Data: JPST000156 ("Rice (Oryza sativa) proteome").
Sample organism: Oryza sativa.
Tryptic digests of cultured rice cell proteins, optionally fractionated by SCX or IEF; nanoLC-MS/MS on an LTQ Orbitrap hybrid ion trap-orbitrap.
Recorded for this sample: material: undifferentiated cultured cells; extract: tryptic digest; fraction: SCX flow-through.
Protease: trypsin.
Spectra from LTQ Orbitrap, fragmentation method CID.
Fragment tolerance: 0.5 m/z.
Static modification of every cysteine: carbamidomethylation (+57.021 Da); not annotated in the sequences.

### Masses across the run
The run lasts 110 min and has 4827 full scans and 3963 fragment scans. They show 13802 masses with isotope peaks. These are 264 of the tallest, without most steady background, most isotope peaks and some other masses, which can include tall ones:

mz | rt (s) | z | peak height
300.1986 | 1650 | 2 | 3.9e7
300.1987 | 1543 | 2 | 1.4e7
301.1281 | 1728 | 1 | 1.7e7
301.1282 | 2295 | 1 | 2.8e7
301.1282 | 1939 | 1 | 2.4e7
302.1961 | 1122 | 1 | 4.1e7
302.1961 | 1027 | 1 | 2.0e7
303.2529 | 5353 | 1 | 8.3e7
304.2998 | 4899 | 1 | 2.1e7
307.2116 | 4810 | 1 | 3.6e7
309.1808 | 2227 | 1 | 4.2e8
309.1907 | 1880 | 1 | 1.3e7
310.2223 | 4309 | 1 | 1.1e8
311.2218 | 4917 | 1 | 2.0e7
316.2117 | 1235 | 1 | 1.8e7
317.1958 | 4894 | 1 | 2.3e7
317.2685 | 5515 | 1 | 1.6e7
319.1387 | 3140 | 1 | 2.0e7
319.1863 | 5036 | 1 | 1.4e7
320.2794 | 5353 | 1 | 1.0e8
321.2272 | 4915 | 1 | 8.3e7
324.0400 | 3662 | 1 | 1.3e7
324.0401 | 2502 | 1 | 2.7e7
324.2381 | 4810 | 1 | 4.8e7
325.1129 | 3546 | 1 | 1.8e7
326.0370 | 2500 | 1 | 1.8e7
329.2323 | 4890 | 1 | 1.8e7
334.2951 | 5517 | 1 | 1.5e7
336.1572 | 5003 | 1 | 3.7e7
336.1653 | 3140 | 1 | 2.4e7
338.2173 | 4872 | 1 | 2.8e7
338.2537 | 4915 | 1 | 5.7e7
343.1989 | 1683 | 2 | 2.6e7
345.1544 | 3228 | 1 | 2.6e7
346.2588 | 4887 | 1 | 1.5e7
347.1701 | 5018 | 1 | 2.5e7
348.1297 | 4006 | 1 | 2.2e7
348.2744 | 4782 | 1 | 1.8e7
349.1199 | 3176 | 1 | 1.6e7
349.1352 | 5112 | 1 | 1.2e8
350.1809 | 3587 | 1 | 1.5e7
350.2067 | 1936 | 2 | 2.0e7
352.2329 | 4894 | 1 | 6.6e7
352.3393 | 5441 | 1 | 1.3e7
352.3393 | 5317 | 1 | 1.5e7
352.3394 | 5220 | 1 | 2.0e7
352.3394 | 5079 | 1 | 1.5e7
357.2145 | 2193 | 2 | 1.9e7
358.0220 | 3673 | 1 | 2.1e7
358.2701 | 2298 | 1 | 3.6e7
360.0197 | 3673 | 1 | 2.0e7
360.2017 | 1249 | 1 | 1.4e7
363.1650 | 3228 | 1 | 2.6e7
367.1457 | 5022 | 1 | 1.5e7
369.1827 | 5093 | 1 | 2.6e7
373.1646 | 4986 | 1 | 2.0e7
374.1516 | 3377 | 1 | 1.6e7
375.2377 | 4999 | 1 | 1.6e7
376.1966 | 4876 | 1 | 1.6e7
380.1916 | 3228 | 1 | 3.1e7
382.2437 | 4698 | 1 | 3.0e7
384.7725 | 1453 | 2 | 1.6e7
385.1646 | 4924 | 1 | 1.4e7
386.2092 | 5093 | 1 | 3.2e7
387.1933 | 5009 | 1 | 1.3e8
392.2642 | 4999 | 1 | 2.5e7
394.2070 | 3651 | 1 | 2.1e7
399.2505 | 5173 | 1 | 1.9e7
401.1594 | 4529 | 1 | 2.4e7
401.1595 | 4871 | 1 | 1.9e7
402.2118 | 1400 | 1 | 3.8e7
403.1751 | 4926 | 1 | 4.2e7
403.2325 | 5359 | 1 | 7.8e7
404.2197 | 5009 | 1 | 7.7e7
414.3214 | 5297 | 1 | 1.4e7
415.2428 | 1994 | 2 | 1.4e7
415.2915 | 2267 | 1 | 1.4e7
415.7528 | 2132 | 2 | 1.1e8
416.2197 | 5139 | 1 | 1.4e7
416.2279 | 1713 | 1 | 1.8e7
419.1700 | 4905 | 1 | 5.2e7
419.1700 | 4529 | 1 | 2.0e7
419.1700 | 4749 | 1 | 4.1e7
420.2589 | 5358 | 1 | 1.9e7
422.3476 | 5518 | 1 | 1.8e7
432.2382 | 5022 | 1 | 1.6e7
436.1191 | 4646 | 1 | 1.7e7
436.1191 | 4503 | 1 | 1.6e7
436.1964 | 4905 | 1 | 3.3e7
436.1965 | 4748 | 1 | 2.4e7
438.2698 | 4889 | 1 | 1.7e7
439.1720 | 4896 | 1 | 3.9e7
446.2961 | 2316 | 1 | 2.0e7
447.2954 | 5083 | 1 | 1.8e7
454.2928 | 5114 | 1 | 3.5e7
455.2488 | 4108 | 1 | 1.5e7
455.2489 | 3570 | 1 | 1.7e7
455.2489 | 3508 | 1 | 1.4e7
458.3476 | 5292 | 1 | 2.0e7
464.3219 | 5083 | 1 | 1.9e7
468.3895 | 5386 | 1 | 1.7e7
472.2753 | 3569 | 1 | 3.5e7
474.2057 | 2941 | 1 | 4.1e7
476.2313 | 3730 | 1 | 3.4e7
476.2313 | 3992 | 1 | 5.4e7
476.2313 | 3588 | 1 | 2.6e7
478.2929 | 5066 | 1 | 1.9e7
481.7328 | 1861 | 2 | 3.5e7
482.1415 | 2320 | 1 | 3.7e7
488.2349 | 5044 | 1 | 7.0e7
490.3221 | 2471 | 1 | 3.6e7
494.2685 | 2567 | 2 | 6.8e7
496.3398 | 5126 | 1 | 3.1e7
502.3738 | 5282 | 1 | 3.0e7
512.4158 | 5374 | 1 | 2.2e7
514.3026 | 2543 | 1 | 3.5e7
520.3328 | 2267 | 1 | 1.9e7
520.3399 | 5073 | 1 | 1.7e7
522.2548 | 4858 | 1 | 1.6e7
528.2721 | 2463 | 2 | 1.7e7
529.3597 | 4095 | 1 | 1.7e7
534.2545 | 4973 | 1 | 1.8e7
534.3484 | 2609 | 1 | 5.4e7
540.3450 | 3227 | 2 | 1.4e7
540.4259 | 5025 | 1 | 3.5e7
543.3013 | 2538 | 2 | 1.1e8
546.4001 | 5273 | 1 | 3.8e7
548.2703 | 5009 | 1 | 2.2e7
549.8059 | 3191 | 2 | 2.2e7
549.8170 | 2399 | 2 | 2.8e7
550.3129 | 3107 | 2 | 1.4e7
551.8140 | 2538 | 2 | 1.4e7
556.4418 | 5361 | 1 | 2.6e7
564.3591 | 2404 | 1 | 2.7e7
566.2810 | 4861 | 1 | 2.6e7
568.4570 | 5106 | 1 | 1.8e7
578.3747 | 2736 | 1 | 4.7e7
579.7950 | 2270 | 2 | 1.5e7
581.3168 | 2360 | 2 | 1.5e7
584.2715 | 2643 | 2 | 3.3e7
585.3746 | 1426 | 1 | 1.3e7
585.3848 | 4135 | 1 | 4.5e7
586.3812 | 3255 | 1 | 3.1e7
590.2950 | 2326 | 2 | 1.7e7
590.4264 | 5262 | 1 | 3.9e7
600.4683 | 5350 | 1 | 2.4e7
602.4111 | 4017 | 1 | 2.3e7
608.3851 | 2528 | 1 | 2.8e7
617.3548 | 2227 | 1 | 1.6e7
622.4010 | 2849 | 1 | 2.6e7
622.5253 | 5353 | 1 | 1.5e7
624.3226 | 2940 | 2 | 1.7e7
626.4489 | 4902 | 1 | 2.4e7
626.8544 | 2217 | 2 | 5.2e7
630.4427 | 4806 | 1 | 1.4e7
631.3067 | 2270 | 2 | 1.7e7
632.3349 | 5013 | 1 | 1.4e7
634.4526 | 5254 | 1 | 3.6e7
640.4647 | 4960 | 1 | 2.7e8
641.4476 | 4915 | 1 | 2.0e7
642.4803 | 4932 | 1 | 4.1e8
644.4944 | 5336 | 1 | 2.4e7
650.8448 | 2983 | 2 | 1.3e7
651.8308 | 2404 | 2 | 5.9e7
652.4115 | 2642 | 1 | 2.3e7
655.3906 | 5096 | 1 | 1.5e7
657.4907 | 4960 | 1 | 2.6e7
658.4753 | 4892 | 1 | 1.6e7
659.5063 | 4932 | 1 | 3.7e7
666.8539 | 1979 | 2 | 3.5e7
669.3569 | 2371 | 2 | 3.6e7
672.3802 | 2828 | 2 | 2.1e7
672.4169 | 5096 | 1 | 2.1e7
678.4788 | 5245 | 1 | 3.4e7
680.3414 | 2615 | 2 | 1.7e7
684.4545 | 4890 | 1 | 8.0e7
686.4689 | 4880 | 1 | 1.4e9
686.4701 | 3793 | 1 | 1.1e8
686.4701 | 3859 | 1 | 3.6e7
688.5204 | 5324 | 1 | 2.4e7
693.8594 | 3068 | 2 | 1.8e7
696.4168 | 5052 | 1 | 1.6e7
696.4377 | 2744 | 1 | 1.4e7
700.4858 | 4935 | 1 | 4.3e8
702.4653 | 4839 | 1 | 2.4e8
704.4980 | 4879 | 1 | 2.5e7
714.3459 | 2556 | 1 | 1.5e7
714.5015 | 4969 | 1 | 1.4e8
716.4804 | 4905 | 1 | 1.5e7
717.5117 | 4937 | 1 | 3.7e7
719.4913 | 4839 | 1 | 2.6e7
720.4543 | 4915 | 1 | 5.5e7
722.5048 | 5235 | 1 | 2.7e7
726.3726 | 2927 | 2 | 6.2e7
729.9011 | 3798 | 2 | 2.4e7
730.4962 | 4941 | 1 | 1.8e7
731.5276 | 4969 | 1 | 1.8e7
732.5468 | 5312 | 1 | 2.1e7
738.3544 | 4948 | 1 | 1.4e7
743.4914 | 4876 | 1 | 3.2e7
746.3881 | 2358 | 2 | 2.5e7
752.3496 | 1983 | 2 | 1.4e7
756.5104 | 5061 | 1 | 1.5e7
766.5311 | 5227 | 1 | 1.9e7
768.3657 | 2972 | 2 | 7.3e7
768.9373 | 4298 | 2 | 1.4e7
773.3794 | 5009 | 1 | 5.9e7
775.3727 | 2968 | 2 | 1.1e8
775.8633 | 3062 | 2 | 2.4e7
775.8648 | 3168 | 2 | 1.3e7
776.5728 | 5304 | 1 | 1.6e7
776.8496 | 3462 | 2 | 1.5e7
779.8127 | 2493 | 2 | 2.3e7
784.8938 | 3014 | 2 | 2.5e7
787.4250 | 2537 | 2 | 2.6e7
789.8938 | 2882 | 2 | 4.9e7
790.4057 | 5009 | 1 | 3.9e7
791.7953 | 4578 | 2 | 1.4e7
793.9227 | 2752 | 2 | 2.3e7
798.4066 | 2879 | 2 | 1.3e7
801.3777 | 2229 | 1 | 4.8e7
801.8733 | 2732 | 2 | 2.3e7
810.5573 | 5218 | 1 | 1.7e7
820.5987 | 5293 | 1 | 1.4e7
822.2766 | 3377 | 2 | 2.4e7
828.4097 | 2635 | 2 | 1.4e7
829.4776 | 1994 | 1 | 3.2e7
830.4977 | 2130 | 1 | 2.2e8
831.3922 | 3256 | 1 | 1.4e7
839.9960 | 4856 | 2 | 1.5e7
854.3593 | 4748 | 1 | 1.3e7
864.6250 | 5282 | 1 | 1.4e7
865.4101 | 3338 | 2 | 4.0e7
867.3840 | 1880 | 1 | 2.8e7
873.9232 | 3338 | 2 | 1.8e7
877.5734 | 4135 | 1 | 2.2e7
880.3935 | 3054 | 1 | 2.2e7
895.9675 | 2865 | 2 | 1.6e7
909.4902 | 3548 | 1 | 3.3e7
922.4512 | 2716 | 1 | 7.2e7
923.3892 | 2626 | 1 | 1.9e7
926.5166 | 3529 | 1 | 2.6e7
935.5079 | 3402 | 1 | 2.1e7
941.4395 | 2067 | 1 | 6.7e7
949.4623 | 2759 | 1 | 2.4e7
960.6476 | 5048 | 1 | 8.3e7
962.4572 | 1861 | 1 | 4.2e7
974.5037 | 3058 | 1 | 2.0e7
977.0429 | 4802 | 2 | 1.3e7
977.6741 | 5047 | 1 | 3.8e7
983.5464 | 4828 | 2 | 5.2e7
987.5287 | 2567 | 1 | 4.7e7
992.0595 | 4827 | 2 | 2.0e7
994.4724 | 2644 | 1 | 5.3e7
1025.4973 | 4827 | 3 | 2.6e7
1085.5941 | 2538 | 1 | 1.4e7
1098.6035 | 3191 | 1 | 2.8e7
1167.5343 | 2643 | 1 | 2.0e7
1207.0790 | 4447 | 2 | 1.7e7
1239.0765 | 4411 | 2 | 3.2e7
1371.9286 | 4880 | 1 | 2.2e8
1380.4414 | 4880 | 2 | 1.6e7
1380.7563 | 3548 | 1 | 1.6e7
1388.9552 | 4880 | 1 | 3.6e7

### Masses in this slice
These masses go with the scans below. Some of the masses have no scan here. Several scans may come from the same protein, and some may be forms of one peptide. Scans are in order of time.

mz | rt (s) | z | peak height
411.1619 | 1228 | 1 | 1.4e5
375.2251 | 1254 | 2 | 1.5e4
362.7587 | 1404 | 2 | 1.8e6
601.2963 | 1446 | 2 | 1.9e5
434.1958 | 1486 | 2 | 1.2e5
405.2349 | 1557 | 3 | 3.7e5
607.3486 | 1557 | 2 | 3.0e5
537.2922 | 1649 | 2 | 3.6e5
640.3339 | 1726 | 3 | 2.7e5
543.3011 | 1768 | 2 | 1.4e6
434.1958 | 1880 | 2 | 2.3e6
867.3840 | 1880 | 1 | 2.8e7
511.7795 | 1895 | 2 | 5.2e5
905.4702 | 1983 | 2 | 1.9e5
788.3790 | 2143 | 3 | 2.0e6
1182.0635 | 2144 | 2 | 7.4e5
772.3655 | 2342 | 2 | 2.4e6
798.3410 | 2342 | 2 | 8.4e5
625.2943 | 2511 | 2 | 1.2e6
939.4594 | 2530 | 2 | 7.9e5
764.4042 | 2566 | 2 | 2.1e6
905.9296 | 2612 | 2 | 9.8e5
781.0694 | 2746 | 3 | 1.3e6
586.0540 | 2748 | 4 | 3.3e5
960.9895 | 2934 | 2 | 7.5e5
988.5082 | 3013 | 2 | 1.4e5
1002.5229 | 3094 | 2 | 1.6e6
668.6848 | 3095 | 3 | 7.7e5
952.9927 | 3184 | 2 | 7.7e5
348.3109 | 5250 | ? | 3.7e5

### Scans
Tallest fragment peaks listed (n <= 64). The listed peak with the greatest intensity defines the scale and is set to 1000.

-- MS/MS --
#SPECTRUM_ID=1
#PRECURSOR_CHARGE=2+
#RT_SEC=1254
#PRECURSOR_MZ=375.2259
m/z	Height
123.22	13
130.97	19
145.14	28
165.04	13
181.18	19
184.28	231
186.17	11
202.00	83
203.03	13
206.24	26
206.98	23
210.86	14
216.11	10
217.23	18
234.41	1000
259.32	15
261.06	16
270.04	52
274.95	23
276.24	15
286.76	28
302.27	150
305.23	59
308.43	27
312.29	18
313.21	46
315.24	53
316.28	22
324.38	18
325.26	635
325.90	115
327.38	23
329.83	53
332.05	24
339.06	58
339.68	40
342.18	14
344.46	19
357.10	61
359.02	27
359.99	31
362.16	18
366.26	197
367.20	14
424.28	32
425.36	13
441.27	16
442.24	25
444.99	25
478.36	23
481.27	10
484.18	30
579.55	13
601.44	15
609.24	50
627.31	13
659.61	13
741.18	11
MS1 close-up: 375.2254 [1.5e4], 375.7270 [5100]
Rank 1: unidentified

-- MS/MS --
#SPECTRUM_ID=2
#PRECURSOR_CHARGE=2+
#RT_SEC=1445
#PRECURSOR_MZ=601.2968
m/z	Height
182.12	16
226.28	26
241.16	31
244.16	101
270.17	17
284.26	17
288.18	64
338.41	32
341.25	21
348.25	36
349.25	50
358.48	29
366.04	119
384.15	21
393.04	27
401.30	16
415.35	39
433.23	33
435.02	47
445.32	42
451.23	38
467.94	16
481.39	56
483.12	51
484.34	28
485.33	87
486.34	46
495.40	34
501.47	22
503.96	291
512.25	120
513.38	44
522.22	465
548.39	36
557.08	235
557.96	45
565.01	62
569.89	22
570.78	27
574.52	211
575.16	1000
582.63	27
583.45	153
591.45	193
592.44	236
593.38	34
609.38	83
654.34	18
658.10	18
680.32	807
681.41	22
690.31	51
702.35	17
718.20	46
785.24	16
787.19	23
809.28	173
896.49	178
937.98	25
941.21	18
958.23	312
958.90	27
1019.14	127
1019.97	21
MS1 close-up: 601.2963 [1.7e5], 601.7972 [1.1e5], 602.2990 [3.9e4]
Rank 1: ASFSEAPPGNPK
Reliability: 0.99
What each peak is:
m/z 244.16: y2
m/z 288.18: b3-18
m/z 393.04: b4
m/z 415.35: y4
m/z 512.25: y5
m/z 513.38: y5 13C
m/z 522.22: b5
m/z 575.16: b6-18
m/z 592.44: p-18^2
m/z 609.38: y6
m/z 680.32: y7
m/z 681.41: y7 13C
m/z 690.31: b7
m/z 809.28: y8
m/z 896.49: y9
m/z 958.23: b10

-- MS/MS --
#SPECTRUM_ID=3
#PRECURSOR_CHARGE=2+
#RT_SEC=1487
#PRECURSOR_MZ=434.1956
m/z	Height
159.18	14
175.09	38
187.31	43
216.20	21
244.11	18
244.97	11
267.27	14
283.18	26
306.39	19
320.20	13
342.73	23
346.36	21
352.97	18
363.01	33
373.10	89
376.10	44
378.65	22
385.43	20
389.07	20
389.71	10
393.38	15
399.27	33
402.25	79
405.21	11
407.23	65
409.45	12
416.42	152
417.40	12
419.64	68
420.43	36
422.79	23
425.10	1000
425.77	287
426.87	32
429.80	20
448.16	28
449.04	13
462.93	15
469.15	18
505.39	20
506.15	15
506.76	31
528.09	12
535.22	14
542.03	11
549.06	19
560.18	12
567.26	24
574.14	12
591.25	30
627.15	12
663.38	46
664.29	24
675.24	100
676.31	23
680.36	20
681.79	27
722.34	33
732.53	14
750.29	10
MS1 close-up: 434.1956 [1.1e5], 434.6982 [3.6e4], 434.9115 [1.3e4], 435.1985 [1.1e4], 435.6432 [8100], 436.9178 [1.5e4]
Rank 1: GEGGFGSTGV
Reliability: 0.99
What each peak is:
m/z 175.09: y2
m/z 216.20: a3
m/z 283.18: b4-18
m/z 363.01: y4
m/z 402.25: y5-18
m/z 425.10: p-18^2
m/z 448.16: b5
m/z 567.26: y6
m/z 663.38: y8-18
m/z 664.29: y8-18 13C
m/z 675.24: b8-18
m/z 676.31: b8-18 13C
m/z 722.34: a9

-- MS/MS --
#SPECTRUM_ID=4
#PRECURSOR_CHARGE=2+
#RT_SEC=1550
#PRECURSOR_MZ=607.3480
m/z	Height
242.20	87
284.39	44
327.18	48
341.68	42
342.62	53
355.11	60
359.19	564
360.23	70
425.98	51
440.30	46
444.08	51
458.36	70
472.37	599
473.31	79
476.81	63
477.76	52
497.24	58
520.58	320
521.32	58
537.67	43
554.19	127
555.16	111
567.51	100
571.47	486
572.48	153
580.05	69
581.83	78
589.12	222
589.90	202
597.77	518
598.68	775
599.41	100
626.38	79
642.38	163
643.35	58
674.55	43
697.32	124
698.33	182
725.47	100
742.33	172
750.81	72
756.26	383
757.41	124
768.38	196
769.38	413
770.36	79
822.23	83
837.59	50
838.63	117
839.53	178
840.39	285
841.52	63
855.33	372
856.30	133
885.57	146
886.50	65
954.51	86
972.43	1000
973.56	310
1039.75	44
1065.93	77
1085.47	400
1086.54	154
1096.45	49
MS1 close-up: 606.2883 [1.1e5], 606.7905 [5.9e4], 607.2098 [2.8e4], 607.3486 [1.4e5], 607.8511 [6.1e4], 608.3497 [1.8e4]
Rank 1: KLSENAVLPSR
Reliability: 0.99
What each peak is:
m/z 242.20: b2
m/z 359.19: y3
m/z 360.23: y3 13C
m/z 440.30: b4-18
m/z 458.36: b4
m/z 472.37: y4
m/z 473.31: y4 13C
m/z 520.58: b10^2
m/z 554.19: b5-18 or y5-17
m/z 571.47: y5
m/z 572.48: y5 13C
m/z 598.68: p-18^2
m/z 626.38: b6-17
m/z 642.38: y6
m/z 725.47: b7-17
m/z 742.33: b7
m/z 756.26: y7
m/z 757.41: y7 13C
m/z 837.59: b8-18
m/z 855.33: b8
m/z 856.30: b8 13C
m/z 885.57: y8
m/z 886.50: y8 13C
m/z 954.51: y9-18
m/z 972.43: y9
m/z 973.56: y9 13C
m/z 1039.75: b10
m/z 1085.47: y10
m/z 1086.54: y10 13C

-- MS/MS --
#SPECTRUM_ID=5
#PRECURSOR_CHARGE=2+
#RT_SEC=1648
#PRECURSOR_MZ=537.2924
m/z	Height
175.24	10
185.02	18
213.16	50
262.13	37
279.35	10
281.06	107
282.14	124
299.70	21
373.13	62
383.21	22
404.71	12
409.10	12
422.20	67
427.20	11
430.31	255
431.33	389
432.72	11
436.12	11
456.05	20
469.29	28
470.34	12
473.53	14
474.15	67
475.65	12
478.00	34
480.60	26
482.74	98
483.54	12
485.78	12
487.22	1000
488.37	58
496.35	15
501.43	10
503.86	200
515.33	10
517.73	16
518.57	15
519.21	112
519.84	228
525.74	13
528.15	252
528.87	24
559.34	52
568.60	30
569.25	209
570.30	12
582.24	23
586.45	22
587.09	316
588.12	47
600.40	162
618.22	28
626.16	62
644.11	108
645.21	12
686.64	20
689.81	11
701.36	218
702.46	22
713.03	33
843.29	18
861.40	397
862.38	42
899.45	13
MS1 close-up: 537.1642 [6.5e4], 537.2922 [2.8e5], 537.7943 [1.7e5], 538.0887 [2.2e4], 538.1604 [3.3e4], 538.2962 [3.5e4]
Rank 1: LVCTLGPASR
Reliability: 0.70
Next best: IVCTLGPASR 0.30
What each peak is (first sequence):
m/z 213.16: b2
m/z 262.13: y2
m/z 373.13: b3
m/z 422.20: y8-18^2
m/z 430.31: y4
m/z 431.33: y8^2
m/z 469.29: y5-18
m/z 470.34: y5-18 13C
m/z 474.15: b4
m/z 487.22: y5
m/z 488.37: y5 13C
m/z 528.15: p-18^2
m/z 559.34: a5
m/z 569.25: b5-18
m/z 570.30: b5-18 13C
m/z 582.24: y6-18
m/z 587.09: b5
m/z 588.12: b5 13C
m/z 600.40: y6
m/z 701.36: y7
m/z 702.46: y7 13C
m/z 861.40: y8
m/z 862.38: y8 13C

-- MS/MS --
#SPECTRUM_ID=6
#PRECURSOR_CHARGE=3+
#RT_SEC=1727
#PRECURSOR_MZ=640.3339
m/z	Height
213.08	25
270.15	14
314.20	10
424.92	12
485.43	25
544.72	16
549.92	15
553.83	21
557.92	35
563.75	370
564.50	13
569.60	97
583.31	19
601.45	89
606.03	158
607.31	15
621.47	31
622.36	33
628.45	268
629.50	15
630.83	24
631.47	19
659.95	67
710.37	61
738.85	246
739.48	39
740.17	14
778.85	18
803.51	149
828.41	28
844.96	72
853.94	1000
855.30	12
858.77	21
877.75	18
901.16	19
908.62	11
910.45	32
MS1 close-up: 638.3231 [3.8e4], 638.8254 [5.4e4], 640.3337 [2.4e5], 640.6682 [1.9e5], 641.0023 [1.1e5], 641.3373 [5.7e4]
Rank 1: VLTEGTGYERPNEGAVVK
Reliability: 0.99
What each peak is:
m/z 213.08: b2
m/z 485.43: y9^2
m/z 553.83: b10^2
m/z 563.75: y16-18^3
m/z 569.60: y16^3
m/z 601.45: b6
m/z 622.36: y11-18^2
m/z 710.37: y13^2
m/z 738.85: y14^2
m/z 803.51: y15^2
m/z 828.41: b16-18^2
m/z 844.96: y16-18^2
m/z 853.94: y16^2
m/z 910.45: y17^2

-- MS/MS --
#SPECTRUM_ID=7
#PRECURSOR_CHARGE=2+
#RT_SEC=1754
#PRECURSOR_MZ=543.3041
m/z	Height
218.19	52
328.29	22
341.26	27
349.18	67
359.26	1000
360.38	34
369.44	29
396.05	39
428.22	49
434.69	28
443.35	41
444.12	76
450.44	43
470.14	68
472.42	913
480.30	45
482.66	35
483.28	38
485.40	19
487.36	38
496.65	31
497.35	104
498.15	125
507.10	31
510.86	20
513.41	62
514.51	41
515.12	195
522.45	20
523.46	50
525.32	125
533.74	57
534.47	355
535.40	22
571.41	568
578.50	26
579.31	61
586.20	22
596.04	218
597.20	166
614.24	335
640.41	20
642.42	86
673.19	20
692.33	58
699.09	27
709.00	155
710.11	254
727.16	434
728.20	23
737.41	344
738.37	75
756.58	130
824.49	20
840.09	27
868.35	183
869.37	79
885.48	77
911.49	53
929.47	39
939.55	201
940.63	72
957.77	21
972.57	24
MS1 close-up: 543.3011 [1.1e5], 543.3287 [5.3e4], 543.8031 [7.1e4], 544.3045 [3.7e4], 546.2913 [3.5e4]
Compared with scan 4, the neutral mass is about 128.09 Da lighter. Shared peaks include that scan's y3, y4, y5, y6, y7, y8 and y9. Moved by the same mass: that scan's b7 to 614.24 (b6 here), b8 to 727.16 (b7 here), b10 to 911.49 (b9 here).
Rank 1: LSENAVLPSR
Reliability: 0.90
What each peak is:
m/z 341.26: y3-18
m/z 359.26: y3
m/z 360.38: y3 13C
m/z 444.12: b4
m/z 472.42: y4
m/z 497.35: b5-18
m/z 498.15: b5-17
m/z 515.12: b5
m/z 534.47: p-18^2
m/z 571.41: y5
m/z 614.24: b6
m/z 642.42: y6
m/z 727.16: b7
m/z 728.20: b7 13C
m/z 756.58: y7
m/z 824.49: b8
m/z 868.35: y8-17
m/z 869.37: y8-17 13C
m/z 885.48: y8
m/z 911.49: b9
m/z 972.57: y9

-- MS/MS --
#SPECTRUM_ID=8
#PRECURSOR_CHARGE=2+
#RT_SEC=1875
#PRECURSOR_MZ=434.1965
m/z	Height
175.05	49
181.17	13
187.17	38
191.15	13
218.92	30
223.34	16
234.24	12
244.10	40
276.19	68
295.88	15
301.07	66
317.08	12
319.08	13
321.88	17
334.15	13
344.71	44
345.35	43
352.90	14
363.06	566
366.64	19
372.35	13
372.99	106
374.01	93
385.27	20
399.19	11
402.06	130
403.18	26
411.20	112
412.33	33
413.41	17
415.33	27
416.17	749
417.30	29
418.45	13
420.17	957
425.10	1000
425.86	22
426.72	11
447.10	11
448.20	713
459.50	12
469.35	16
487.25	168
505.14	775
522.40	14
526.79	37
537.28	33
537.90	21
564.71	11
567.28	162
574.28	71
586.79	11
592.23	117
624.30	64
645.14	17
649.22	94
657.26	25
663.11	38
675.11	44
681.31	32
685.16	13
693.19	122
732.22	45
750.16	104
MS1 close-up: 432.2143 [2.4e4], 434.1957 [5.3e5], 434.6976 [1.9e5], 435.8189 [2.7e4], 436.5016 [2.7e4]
The same precursor as scan 3, but 6 min later. Recurring here: scan 3's b5, y2, y4 and y6.
Rank 1: GEGGFGSTGV
Reliability: 0.99
What each peak is:
m/z 175.05: y2
m/z 187.17: b2
m/z 244.10: b3
m/z 276.19: y3
m/z 301.07: b4
m/z 363.06: y4
m/z 420.17: y5
m/z 425.10: p-18^2
m/z 448.20: b5
m/z 487.25: b6-18
m/z 505.14: b6
m/z 567.28: y6
m/z 574.28: b7-18
m/z 592.23: b7
m/z 624.30: y7
m/z 681.31: y8
m/z 693.19: b8
m/z 732.22: b9-18
m/z 750.16: b9

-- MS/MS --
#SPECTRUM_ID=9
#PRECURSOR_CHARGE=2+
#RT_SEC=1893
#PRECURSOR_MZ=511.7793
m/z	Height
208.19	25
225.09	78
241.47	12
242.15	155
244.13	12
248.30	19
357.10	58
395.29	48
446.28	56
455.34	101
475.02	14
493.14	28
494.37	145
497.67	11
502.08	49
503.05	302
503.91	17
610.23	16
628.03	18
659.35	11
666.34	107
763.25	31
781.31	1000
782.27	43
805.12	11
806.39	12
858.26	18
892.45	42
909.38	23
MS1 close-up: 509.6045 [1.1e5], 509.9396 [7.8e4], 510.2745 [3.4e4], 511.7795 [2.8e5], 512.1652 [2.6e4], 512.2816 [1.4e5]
Rank 1: LQDGTIFTK
Reliability: 0.99
What each peak is:
m/z 225.09: b2-17
m/z 242.15: b2
m/z 357.10: b3
m/z 395.29: y3
m/z 446.28: y8-18^2
m/z 455.34: y8^2
m/z 503.05: p-18^2
m/z 666.34: y6
m/z 763.25: y7-18
m/z 781.31: y7
m/z 782.27: y7 13C
m/z 892.45: y8-17
m/z 909.38: y8

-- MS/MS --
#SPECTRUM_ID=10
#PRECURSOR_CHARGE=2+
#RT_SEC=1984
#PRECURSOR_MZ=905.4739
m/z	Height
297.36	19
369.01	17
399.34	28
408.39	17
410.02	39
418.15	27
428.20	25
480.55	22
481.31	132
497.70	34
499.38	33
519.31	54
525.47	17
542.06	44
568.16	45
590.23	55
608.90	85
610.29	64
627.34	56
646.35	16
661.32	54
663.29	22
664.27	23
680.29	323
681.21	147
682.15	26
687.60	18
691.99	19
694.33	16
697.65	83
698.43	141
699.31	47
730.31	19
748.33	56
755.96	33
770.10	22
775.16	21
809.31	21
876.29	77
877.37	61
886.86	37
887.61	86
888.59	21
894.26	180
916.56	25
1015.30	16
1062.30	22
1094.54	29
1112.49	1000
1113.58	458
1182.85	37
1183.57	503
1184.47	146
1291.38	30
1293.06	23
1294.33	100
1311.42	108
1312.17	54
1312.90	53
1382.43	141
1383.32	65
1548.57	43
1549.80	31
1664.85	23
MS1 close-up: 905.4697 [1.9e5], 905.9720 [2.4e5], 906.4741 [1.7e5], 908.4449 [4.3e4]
Rank 1: EGLQAQAPVPASAATGVDK
Reliability: 0.99
What each peak is:
m/z 418.15: y4
m/z 428.20: b4
m/z 481.31: b5-18
m/z 519.31: y5
m/z 590.23: y6
m/z 610.29: b6-17
m/z 627.34: b6
m/z 661.32: y7
m/z 680.29: b7-18
m/z 698.43: b7
m/z 699.31: b7 13C
m/z 730.31: y8-18
m/z 748.33: y8
m/z 755.96: y16^2
m/z 876.29: b9-18
m/z 894.26: b9
m/z 916.56: y10
m/z 1094.54: y12-18
m/z 1112.49: y12
m/z 1113.58: y12 13C
m/z 1183.57: y13
m/z 1184.47: y13 13C
m/z 1311.42: y14
m/z 1382.43: y15
m/z 1383.32: y15 13C
m/z 1548.57: b17

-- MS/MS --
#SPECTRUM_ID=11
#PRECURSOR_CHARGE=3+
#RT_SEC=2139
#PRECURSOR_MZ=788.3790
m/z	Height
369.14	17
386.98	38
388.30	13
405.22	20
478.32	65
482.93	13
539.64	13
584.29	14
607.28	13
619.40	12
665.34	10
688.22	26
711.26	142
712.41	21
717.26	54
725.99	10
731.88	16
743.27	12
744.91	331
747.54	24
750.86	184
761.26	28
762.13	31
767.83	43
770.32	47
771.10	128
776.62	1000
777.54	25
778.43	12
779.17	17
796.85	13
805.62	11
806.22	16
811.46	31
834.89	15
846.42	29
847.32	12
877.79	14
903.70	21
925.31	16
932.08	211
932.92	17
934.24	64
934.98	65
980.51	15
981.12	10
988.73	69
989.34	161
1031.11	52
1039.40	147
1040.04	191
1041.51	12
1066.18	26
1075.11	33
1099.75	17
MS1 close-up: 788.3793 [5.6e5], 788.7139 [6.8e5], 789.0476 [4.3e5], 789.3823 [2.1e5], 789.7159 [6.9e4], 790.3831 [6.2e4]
Rank 1: (+42.01)-ATATNGNASAAAAAADSAVQEPPHK
Reliability: 0.99
What each peak is:
m/z 478.32: y4
m/z 711.26: y23-18^3
m/z 744.91: y24-18^3
m/z 750.86: y24^3
m/z 846.42: y18^2
m/z 903.70: y19^2
m/z 932.08: y20^2
m/z 989.34: y21^2
m/z 1039.40: y22^2
m/z 1066.18: y23-18^2
m/z 1075.11: y23^2

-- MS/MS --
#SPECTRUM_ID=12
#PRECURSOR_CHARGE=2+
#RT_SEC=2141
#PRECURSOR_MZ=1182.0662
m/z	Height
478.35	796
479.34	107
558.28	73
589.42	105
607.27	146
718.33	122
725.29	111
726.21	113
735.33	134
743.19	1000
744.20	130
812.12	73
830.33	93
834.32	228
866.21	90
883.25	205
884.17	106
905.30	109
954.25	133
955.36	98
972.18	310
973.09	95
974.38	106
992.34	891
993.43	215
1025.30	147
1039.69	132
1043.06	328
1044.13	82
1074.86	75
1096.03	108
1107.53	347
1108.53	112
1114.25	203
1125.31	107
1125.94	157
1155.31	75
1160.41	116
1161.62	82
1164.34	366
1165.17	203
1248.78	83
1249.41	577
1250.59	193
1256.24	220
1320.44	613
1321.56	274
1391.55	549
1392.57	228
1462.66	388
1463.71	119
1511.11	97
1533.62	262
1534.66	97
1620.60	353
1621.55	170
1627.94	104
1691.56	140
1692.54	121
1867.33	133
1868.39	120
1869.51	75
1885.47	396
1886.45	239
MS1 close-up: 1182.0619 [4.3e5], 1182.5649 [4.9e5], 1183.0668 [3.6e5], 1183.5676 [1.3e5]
Rank 1: (+42.01)-ATATNGNASAAAAAADSAVQEPPHK
Reliability: 0.99
What each peak is:
m/z 478.35: y4
m/z 479.34: y4 13C
m/z 558.28: b6
m/z 607.27: y5
m/z 725.29: b8-18
m/z 726.21: b8-17
m/z 735.33: y6
m/z 743.19: b8
m/z 744.20: b8 13C
m/z 812.12: b9-18
m/z 830.33: b9
m/z 834.32: y7
m/z 883.25: b10-18
m/z 905.30: y8
m/z 954.25: b11-18
m/z 972.18: b11
m/z 973.09: b11 13C
m/z 974.38: y9-18
m/z 992.34: y9
m/z 993.43: y9 13C
m/z 1025.30: b12-18
m/z 1043.06: b12
m/z 1044.13: b12 13C
m/z 1074.86: y23^2
m/z 1107.53: y10
m/z 1108.53: y10 13C
m/z 1114.25: b13
m/z 1125.31: y24^2
m/z 1160.41: y11-18
m/z 1249.41: y12
m/z 1250.59: y12 13C
m/z 1256.24: b15
m/z 1320.44: y13
m/z 1321.56: y13 13C
m/z 1391.55: y14
m/z 1392.57: y14 13C
m/z 1462.66: y15
m/z 1463.71: y15 13C
m/z 1533.62: y16
m/z 1534.66: y16 13C
m/z 1620.60: y17
m/z 1621.55: y17 13C
m/z 1691.56: y18
m/z 1692.54: y18 13C
m/z 1885.47: b21
m/z 1886.45: b21 13C

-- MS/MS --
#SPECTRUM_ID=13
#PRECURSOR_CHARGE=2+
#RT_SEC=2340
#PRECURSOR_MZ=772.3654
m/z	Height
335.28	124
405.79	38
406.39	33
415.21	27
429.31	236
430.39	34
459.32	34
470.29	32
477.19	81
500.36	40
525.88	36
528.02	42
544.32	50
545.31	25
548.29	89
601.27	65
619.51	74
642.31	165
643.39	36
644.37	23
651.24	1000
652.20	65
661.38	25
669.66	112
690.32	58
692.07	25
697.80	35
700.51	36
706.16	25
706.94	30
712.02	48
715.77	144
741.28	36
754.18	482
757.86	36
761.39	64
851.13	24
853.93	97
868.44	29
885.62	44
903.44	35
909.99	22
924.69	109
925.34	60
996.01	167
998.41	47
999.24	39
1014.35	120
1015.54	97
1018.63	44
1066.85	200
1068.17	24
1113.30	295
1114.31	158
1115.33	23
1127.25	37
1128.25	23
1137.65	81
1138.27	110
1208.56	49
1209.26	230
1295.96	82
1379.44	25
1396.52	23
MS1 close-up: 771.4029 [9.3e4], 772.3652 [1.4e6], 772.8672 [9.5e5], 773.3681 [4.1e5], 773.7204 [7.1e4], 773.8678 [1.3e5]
Rank 1: (+42.01)-AEPGEDAAAAAAAASTK
Reliability: 0.99
What each peak is:
m/z 335.28: y3
m/z 459.32: y5-18
m/z 477.19: y5
m/z 548.29: y6
m/z 601.27: y7-18
m/z 642.31: y15-18^2
m/z 651.24: y15^2
m/z 690.32: y8
m/z 712.02: b7
m/z 715.77: y16^2
m/z 761.39: y9
m/z 903.44: y11
m/z 925.34: b10
m/z 1018.63: y12
m/z 1138.27: b13
m/z 1209.26: b14
m/z 1379.44: b16-18

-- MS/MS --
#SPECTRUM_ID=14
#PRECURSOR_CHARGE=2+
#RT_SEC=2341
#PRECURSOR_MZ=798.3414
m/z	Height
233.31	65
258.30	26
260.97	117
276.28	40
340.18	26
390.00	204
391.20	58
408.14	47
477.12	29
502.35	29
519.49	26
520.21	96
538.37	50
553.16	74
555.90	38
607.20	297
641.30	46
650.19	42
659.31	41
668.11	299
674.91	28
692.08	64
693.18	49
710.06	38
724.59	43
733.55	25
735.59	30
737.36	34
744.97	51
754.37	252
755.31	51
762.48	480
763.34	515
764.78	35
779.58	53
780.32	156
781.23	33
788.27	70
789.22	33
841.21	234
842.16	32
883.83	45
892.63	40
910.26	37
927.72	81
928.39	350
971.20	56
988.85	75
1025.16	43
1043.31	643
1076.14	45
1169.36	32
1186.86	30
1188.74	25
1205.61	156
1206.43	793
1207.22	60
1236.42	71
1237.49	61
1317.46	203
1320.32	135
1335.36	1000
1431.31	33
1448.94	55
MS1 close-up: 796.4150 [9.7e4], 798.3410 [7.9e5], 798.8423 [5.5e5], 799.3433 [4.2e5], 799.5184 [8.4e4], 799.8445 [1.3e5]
Rank 1: FIEYDSSFSEDEK
Reliability: 0.99
What each peak is:
m/z 260.97: b2
m/z 390.00: b3
m/z 520.21: y4
m/z 553.16: b4
m/z 607.20: y5
m/z 650.19: b5-18
m/z 668.11: b5
m/z 754.37: y6
m/z 841.21: y7
m/z 910.26: y8-18
m/z 928.39: y8
m/z 971.20: b8-18
m/z 1025.16: y9-18
m/z 1043.31: y9
m/z 1205.61: b10
m/z 1206.43: y10
m/z 1317.46: y11-18
m/z 1320.32: b11
m/z 1335.36: y11

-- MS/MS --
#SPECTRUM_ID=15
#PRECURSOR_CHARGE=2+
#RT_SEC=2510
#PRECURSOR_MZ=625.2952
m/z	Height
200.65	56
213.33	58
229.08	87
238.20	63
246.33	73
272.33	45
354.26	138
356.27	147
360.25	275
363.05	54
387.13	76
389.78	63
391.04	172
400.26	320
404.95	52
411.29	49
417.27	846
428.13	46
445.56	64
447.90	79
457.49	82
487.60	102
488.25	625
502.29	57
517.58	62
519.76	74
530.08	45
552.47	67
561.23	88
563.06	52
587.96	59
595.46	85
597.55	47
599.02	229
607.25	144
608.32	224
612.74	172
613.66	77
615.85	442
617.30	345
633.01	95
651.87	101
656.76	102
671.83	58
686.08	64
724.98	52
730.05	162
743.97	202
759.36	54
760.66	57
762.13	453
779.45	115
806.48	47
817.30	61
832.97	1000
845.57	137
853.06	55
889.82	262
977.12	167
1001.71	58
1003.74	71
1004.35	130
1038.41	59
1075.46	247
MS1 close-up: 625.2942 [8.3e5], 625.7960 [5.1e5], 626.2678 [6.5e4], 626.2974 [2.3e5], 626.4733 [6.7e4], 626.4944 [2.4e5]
Rank 1: (+42.01)-SFQDLEAGNAR
Reliability: 0.99
What each peak is:
m/z 229.08: y2-17
m/z 246.33: y2
m/z 360.25: y3
m/z 387.13: b3-18
m/z 400.26: y4-17
m/z 417.27: y4
m/z 487.60: y9^2
m/z 488.25: y5
m/z 502.29: b4-18
m/z 561.23: y10^2
m/z 615.85: p-18^2
m/z 617.30: y6
m/z 762.13: b6
m/z 845.57: y8
m/z 1004.35: b9
m/z 1075.46: b10

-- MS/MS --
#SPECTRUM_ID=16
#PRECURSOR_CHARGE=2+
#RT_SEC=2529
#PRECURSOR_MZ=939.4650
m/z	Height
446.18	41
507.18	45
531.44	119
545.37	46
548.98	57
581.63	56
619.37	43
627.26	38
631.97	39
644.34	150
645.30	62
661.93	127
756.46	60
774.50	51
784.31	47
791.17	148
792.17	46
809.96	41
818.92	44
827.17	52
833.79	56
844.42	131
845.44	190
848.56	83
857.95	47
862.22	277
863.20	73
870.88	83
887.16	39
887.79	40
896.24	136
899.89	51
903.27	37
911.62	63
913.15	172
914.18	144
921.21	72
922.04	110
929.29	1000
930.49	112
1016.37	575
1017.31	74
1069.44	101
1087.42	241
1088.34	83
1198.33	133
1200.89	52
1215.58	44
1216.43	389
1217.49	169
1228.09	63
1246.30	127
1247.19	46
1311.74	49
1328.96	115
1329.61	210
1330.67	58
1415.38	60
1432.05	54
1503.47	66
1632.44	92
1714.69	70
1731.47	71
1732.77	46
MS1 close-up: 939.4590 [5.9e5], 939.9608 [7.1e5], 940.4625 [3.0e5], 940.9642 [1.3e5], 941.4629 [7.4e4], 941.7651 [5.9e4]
Rank 1: GTNFEIEASPEASVAEVK
Reliability: 0.90
What each peak is:
m/z 446.18: y4
m/z 548.98: b5
m/z 791.17: b7
m/z 792.17: b7 13C
m/z 862.22: b8
m/z 863.20: b8 13C
m/z 921.21: a9
m/z 929.29: y9
m/z 1016.37: y10
m/z 1017.31: y10 13C
m/z 1069.44: y11-18
m/z 1087.42: y11
m/z 1088.34: y11 13C
m/z 1216.43: y12
m/z 1217.49: y12 13C
m/z 1246.30: b12
m/z 1247.19: b12 13C
m/z 1329.61: y13
m/z 1330.67: y13 13C
m/z 1415.38: b14-17
m/z 1503.47: b15
m/z 1632.44: b16
m/z 1714.69: b17-17

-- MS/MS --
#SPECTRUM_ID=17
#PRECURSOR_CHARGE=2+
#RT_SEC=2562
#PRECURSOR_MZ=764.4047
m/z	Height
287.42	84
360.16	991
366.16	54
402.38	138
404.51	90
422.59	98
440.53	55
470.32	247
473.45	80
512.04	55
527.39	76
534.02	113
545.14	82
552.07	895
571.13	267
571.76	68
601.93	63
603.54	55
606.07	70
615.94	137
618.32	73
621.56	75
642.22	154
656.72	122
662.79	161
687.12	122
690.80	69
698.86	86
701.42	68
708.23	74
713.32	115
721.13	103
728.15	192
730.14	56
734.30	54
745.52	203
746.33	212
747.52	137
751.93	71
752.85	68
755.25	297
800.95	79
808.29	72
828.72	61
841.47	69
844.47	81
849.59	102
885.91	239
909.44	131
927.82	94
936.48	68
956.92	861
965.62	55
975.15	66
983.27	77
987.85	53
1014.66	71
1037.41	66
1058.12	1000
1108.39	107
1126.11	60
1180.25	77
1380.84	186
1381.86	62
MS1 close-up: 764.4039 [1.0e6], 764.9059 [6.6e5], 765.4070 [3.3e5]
Rank 1: (+42.01)-ASSDAAAAQAATPLLK
Reliability: 0.98
What each peak is:
m/z 470.32: y4
m/z 545.14: b6
m/z 571.13: y5
m/z 615.94: b7
m/z 642.22: y6
m/z 687.12: b8
m/z 698.86: y15-18^2
m/z 713.32: y7
m/z 755.25: p-18^2
m/z 841.47: y8
m/z 983.27: y10
m/z 1037.41: y11-17
m/z 1058.12: b12
m/z 1108.39: y12-17

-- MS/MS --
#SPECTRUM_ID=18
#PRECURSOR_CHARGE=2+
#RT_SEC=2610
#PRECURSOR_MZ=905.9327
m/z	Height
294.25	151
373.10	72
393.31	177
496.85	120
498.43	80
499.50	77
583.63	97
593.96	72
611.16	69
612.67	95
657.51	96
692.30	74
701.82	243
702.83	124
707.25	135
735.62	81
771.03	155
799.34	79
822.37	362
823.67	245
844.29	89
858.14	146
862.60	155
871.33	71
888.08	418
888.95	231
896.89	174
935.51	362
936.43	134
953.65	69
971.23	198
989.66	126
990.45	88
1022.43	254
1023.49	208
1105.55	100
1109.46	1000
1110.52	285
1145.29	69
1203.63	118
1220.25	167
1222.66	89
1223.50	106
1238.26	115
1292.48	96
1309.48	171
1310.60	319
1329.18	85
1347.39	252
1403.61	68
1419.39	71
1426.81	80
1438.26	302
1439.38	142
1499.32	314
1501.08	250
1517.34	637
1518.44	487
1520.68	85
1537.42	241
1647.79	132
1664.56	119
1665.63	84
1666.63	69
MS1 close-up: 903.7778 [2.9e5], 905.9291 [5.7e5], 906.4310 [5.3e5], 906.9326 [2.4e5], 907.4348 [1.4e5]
Rank 1: ICVEAESSLDNEAVFK
Reliability: 0.99
What each peak is:
m/z 294.25: y2
m/z 373.10: b3
m/z 393.31: y3
m/z 707.25: y6
m/z 771.03: b7-18
m/z 822.37: y7
m/z 858.14: b8-18
m/z 896.89: p-18^2
m/z 935.51: y8
m/z 936.43: y8 13C
m/z 971.23: b9-18
m/z 1022.43: y9
m/z 1023.49: y9 13C
m/z 1109.46: y10
m/z 1110.52: y10 13C
m/z 1238.26: y11
m/z 1292.48: y12-17
m/z 1309.48: y12
m/z 1347.39: b12
m/z 1438.26: y13
m/z 1439.38: y13 13C
m/z 1517.34: b14
m/z 1518.44: b14 13C
m/z 1537.42: y14
m/z 1664.56: b15
m/z 1665.63: b15 13C

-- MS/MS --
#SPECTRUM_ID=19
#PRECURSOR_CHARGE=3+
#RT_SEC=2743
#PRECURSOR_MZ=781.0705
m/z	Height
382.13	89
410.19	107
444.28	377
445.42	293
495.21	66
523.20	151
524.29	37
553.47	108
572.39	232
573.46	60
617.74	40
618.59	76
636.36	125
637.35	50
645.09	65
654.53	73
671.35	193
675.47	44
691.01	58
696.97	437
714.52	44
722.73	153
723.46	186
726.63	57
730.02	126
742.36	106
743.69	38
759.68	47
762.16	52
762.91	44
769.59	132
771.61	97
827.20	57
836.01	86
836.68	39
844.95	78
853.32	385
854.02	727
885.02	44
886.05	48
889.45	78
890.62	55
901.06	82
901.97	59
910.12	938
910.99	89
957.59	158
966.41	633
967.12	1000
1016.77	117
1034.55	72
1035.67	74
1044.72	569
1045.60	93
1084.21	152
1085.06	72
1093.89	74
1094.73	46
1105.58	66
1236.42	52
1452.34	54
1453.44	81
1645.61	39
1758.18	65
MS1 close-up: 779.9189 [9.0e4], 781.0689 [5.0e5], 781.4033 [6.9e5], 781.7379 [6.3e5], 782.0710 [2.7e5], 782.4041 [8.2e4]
Rank 1: GPVGVILFNHSDTDFAVKPGDR
Reliability: 0.99
What each peak is:
m/z 382.13: a5
m/z 410.19: b5
m/z 444.28: y4
m/z 523.20: b6
m/z 524.29: b6 13C
m/z 553.47: y10^2
m/z 572.39: y5
m/z 573.46: y5 13C
m/z 636.36: b7
m/z 637.35: b7 13C
m/z 654.53: y12^2
m/z 671.35: y6
m/z 696.97: y19^3
m/z 722.73: y13^2
m/z 730.02: y20^3
m/z 742.36: y7
m/z 836.01: b16^2
m/z 853.32: y15^2
m/z 889.45: y8
m/z 890.62: y8 13C
m/z 901.06: y16-18^2
m/z 910.12: y16^2
m/z 957.59: y17-18^2
m/z 966.41: y17^2
m/z 1034.55: b10
m/z 1035.67: y19-18^2
m/z 1044.72: y19^2
m/z 1084.21: b21^2
m/z 1093.89: y20^2
m/z 1105.58: y10

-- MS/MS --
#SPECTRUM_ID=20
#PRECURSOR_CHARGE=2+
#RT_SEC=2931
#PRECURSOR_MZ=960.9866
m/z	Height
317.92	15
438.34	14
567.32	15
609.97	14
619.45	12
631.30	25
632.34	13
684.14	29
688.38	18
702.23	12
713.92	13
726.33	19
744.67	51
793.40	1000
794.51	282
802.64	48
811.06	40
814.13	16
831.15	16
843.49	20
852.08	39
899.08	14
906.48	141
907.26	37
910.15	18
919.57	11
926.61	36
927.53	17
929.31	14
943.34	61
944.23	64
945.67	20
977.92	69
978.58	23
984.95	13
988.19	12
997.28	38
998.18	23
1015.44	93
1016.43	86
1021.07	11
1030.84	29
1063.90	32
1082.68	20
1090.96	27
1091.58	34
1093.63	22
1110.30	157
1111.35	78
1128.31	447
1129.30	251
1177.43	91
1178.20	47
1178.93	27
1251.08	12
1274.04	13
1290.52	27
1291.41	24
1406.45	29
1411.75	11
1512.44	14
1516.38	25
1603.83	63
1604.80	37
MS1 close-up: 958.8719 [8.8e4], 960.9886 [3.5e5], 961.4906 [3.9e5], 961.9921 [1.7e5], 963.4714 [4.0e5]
Rank 1: AM(+15.99)VPTDLSIAIPEGTYAR
Reliability: 0.99
What each peak is:
m/z 567.32: y5
m/z 631.30: b6
m/z 632.34: b6 13C
m/z 793.40: y7
m/z 794.51: y7 13C
m/z 802.64: y15^2
m/z 852.08: y16^2
m/z 906.48: y8
m/z 926.61: b9-18
m/z 927.53: b9-18 13C
m/z 1015.44: b10
m/z 1128.31: b11
m/z 1129.30: b11 13C
m/z 1177.43: y11
m/z 1290.52: y12
m/z 1291.41: y12 13C
m/z 1411.75: b14
m/z 1603.83: y15
m/z 1604.80: y15 13C

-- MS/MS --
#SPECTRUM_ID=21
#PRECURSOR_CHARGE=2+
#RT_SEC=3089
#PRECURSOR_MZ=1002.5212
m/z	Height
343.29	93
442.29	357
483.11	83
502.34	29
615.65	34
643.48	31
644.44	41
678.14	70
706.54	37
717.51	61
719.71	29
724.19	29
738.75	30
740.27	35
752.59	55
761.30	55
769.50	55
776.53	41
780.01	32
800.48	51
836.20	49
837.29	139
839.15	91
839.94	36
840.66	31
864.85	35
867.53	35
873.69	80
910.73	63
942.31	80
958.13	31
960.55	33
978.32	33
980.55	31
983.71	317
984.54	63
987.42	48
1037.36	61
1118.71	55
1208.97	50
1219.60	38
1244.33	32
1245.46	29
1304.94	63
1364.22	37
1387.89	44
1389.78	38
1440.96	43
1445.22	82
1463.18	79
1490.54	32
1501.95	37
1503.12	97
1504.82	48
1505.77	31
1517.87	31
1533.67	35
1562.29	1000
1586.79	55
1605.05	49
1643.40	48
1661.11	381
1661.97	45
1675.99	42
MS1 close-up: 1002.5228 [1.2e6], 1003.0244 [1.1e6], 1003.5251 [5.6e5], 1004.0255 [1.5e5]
Rank 1: GSALAAGYDLSSAAEVVVPAR
Reliability: 0.90
What each peak is:
m/z 343.29: y3
m/z 442.29: y4
m/z 752.59: y7-17
m/z 769.50: y7
m/z 840.66: y8
m/z 980.55: y10-18
m/z 1533.67: y15
m/z 1586.79: y16-18
m/z 1675.99: y17

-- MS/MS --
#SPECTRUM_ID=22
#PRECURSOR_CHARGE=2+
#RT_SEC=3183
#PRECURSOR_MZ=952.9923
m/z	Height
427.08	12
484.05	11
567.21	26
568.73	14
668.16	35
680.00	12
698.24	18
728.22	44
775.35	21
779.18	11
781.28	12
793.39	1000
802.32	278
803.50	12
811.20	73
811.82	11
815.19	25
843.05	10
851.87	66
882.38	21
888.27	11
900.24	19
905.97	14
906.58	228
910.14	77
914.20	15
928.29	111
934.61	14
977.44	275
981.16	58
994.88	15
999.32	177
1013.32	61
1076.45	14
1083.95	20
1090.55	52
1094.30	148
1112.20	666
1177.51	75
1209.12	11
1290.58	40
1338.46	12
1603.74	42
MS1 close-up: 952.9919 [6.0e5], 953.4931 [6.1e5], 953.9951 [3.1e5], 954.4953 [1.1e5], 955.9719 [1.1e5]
Against scan 20, this peptide measures about 15.99 Da lighter. Shared peaks include that scan's y5, y7, y8, y11, y12, y15, y15^2 and y16^2. Shifted by that mass: that scan's b10 to 999.32, b11 to 1112.20.
Rank 1: AMVPTDLSIAIPEGTYAR
Reliability: 0.99
What each peak is:
m/z 567.21: y5
m/z 728.22: b7
m/z 775.35: y7-18
m/z 793.39: y7
m/z 802.32: y15^2
m/z 815.19: b8
m/z 851.87: y16^2
m/z 906.58: y8
m/z 928.29: b9
m/z 977.44: y9
m/z 999.32: b10
m/z 1090.55: y10
m/z 1094.30: b11-18
m/z 1112.20: b11
m/z 1177.51: y11
m/z 1290.58: y12
m/z 1603.74: y15

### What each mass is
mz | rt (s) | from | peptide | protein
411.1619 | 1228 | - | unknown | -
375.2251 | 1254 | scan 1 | unknown | -
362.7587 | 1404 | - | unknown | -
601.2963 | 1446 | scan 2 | ASFSEAPPGNPK | CC-1
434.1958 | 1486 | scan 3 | GEGGFGSTGV | DUT
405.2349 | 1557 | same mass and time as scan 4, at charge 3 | KLSENAVLPSR | DUT
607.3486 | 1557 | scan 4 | KLSENAVLPSR | DUT
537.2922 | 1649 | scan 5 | LVCTLGPASR (I or L uncertain) | Pyruvate kinase (Q0J908)
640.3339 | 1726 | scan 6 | VLTEGTGYERPNEGAVVK | peptidylprolyl isomerase (B9G1W2)
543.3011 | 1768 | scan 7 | LSENAVLPSR | DUT
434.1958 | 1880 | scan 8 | GEGGFGSTGV | DUT
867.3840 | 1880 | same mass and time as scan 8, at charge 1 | GEGGFGSTGV | DUT
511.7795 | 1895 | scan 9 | LQDGTIFTK | peptidylprolyl isomerase (B9G1W2)
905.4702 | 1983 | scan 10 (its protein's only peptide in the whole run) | EGLQAQAPVPASAATGVDK | Os01g0253300 (rests on one peptide)
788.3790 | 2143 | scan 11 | (+42.01)-ATATNGNASAAAAAADSAVQEPPHK | DUT
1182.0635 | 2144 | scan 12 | (+42.01)-ATATNGNASAAAAAADSAVQEPPHK | DUT
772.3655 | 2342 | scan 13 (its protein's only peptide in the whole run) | (+42.01)-AEPGEDAAAAAAAASTK | CTP synthase (Q2QNR7) (rests on one peptide)
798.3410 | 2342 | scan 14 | FIEYDSSFSEDEK | peptidylprolyl isomerase (B9G1W2)
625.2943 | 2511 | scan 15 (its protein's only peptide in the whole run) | (+42.01)-SFQDLEAGNAR | Os01g0254900 protein (A0A8J8YFF6) (rests on one peptide)
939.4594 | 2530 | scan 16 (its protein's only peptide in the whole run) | GTNFEIEASPEASVAEVK | Ubiquitin receptor RAD23 (A3BAG6) (rests on one peptide)
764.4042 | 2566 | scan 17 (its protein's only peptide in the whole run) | (+42.01)-ASSDAAAAQAATPLLK | UAM3 (rests on one peptide)
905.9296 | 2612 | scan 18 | ICVEAESSLDNEAVFK | Pyruvate kinase (Q0J908)
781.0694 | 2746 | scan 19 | GPVGVILFNHSDTDFAVKPGDR | DUT
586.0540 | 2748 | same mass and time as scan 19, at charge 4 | GPVGVILFNHSDTDFAVKPGDR | DUT
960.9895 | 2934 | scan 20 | AM(+15.99)VPTDLSIAIPEGTYAR | DUT
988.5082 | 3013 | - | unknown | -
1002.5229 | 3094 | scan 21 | GSALAAGYDLSSAAEVVVPAR | DUT
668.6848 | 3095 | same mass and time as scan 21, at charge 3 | GSALAAGYDLSSAAEVVVPAR | DUT
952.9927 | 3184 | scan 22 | AMVPTDLSIAIPEGTYAR | DUT
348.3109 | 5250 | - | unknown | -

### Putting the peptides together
- Scans 3, 4, 7, 8, 11, 12, 19, 20, 21 and 22: 7 peptides of Deoxyuridine 5'-triphosphate nucleotidohydrolase (DUT, Q10FF9). These scans cover residues 2-26, 38-69, 72-89, 115-136 and 162-171 of its 171 residues.
- Scans 5 and 18: 2 peptides of Pyruvate kinase (Os04g0677500, Q0J908). These scans cover residues 25-34 and 352-367 of its 511 residues.
- Scans 6, 9 and 14: 3 peptides of peptidylprolyl isomerase (OsJ_28006, B9G1W2). These scans cover residues 284-301, 308-316 and 435-447 of its 583 residues.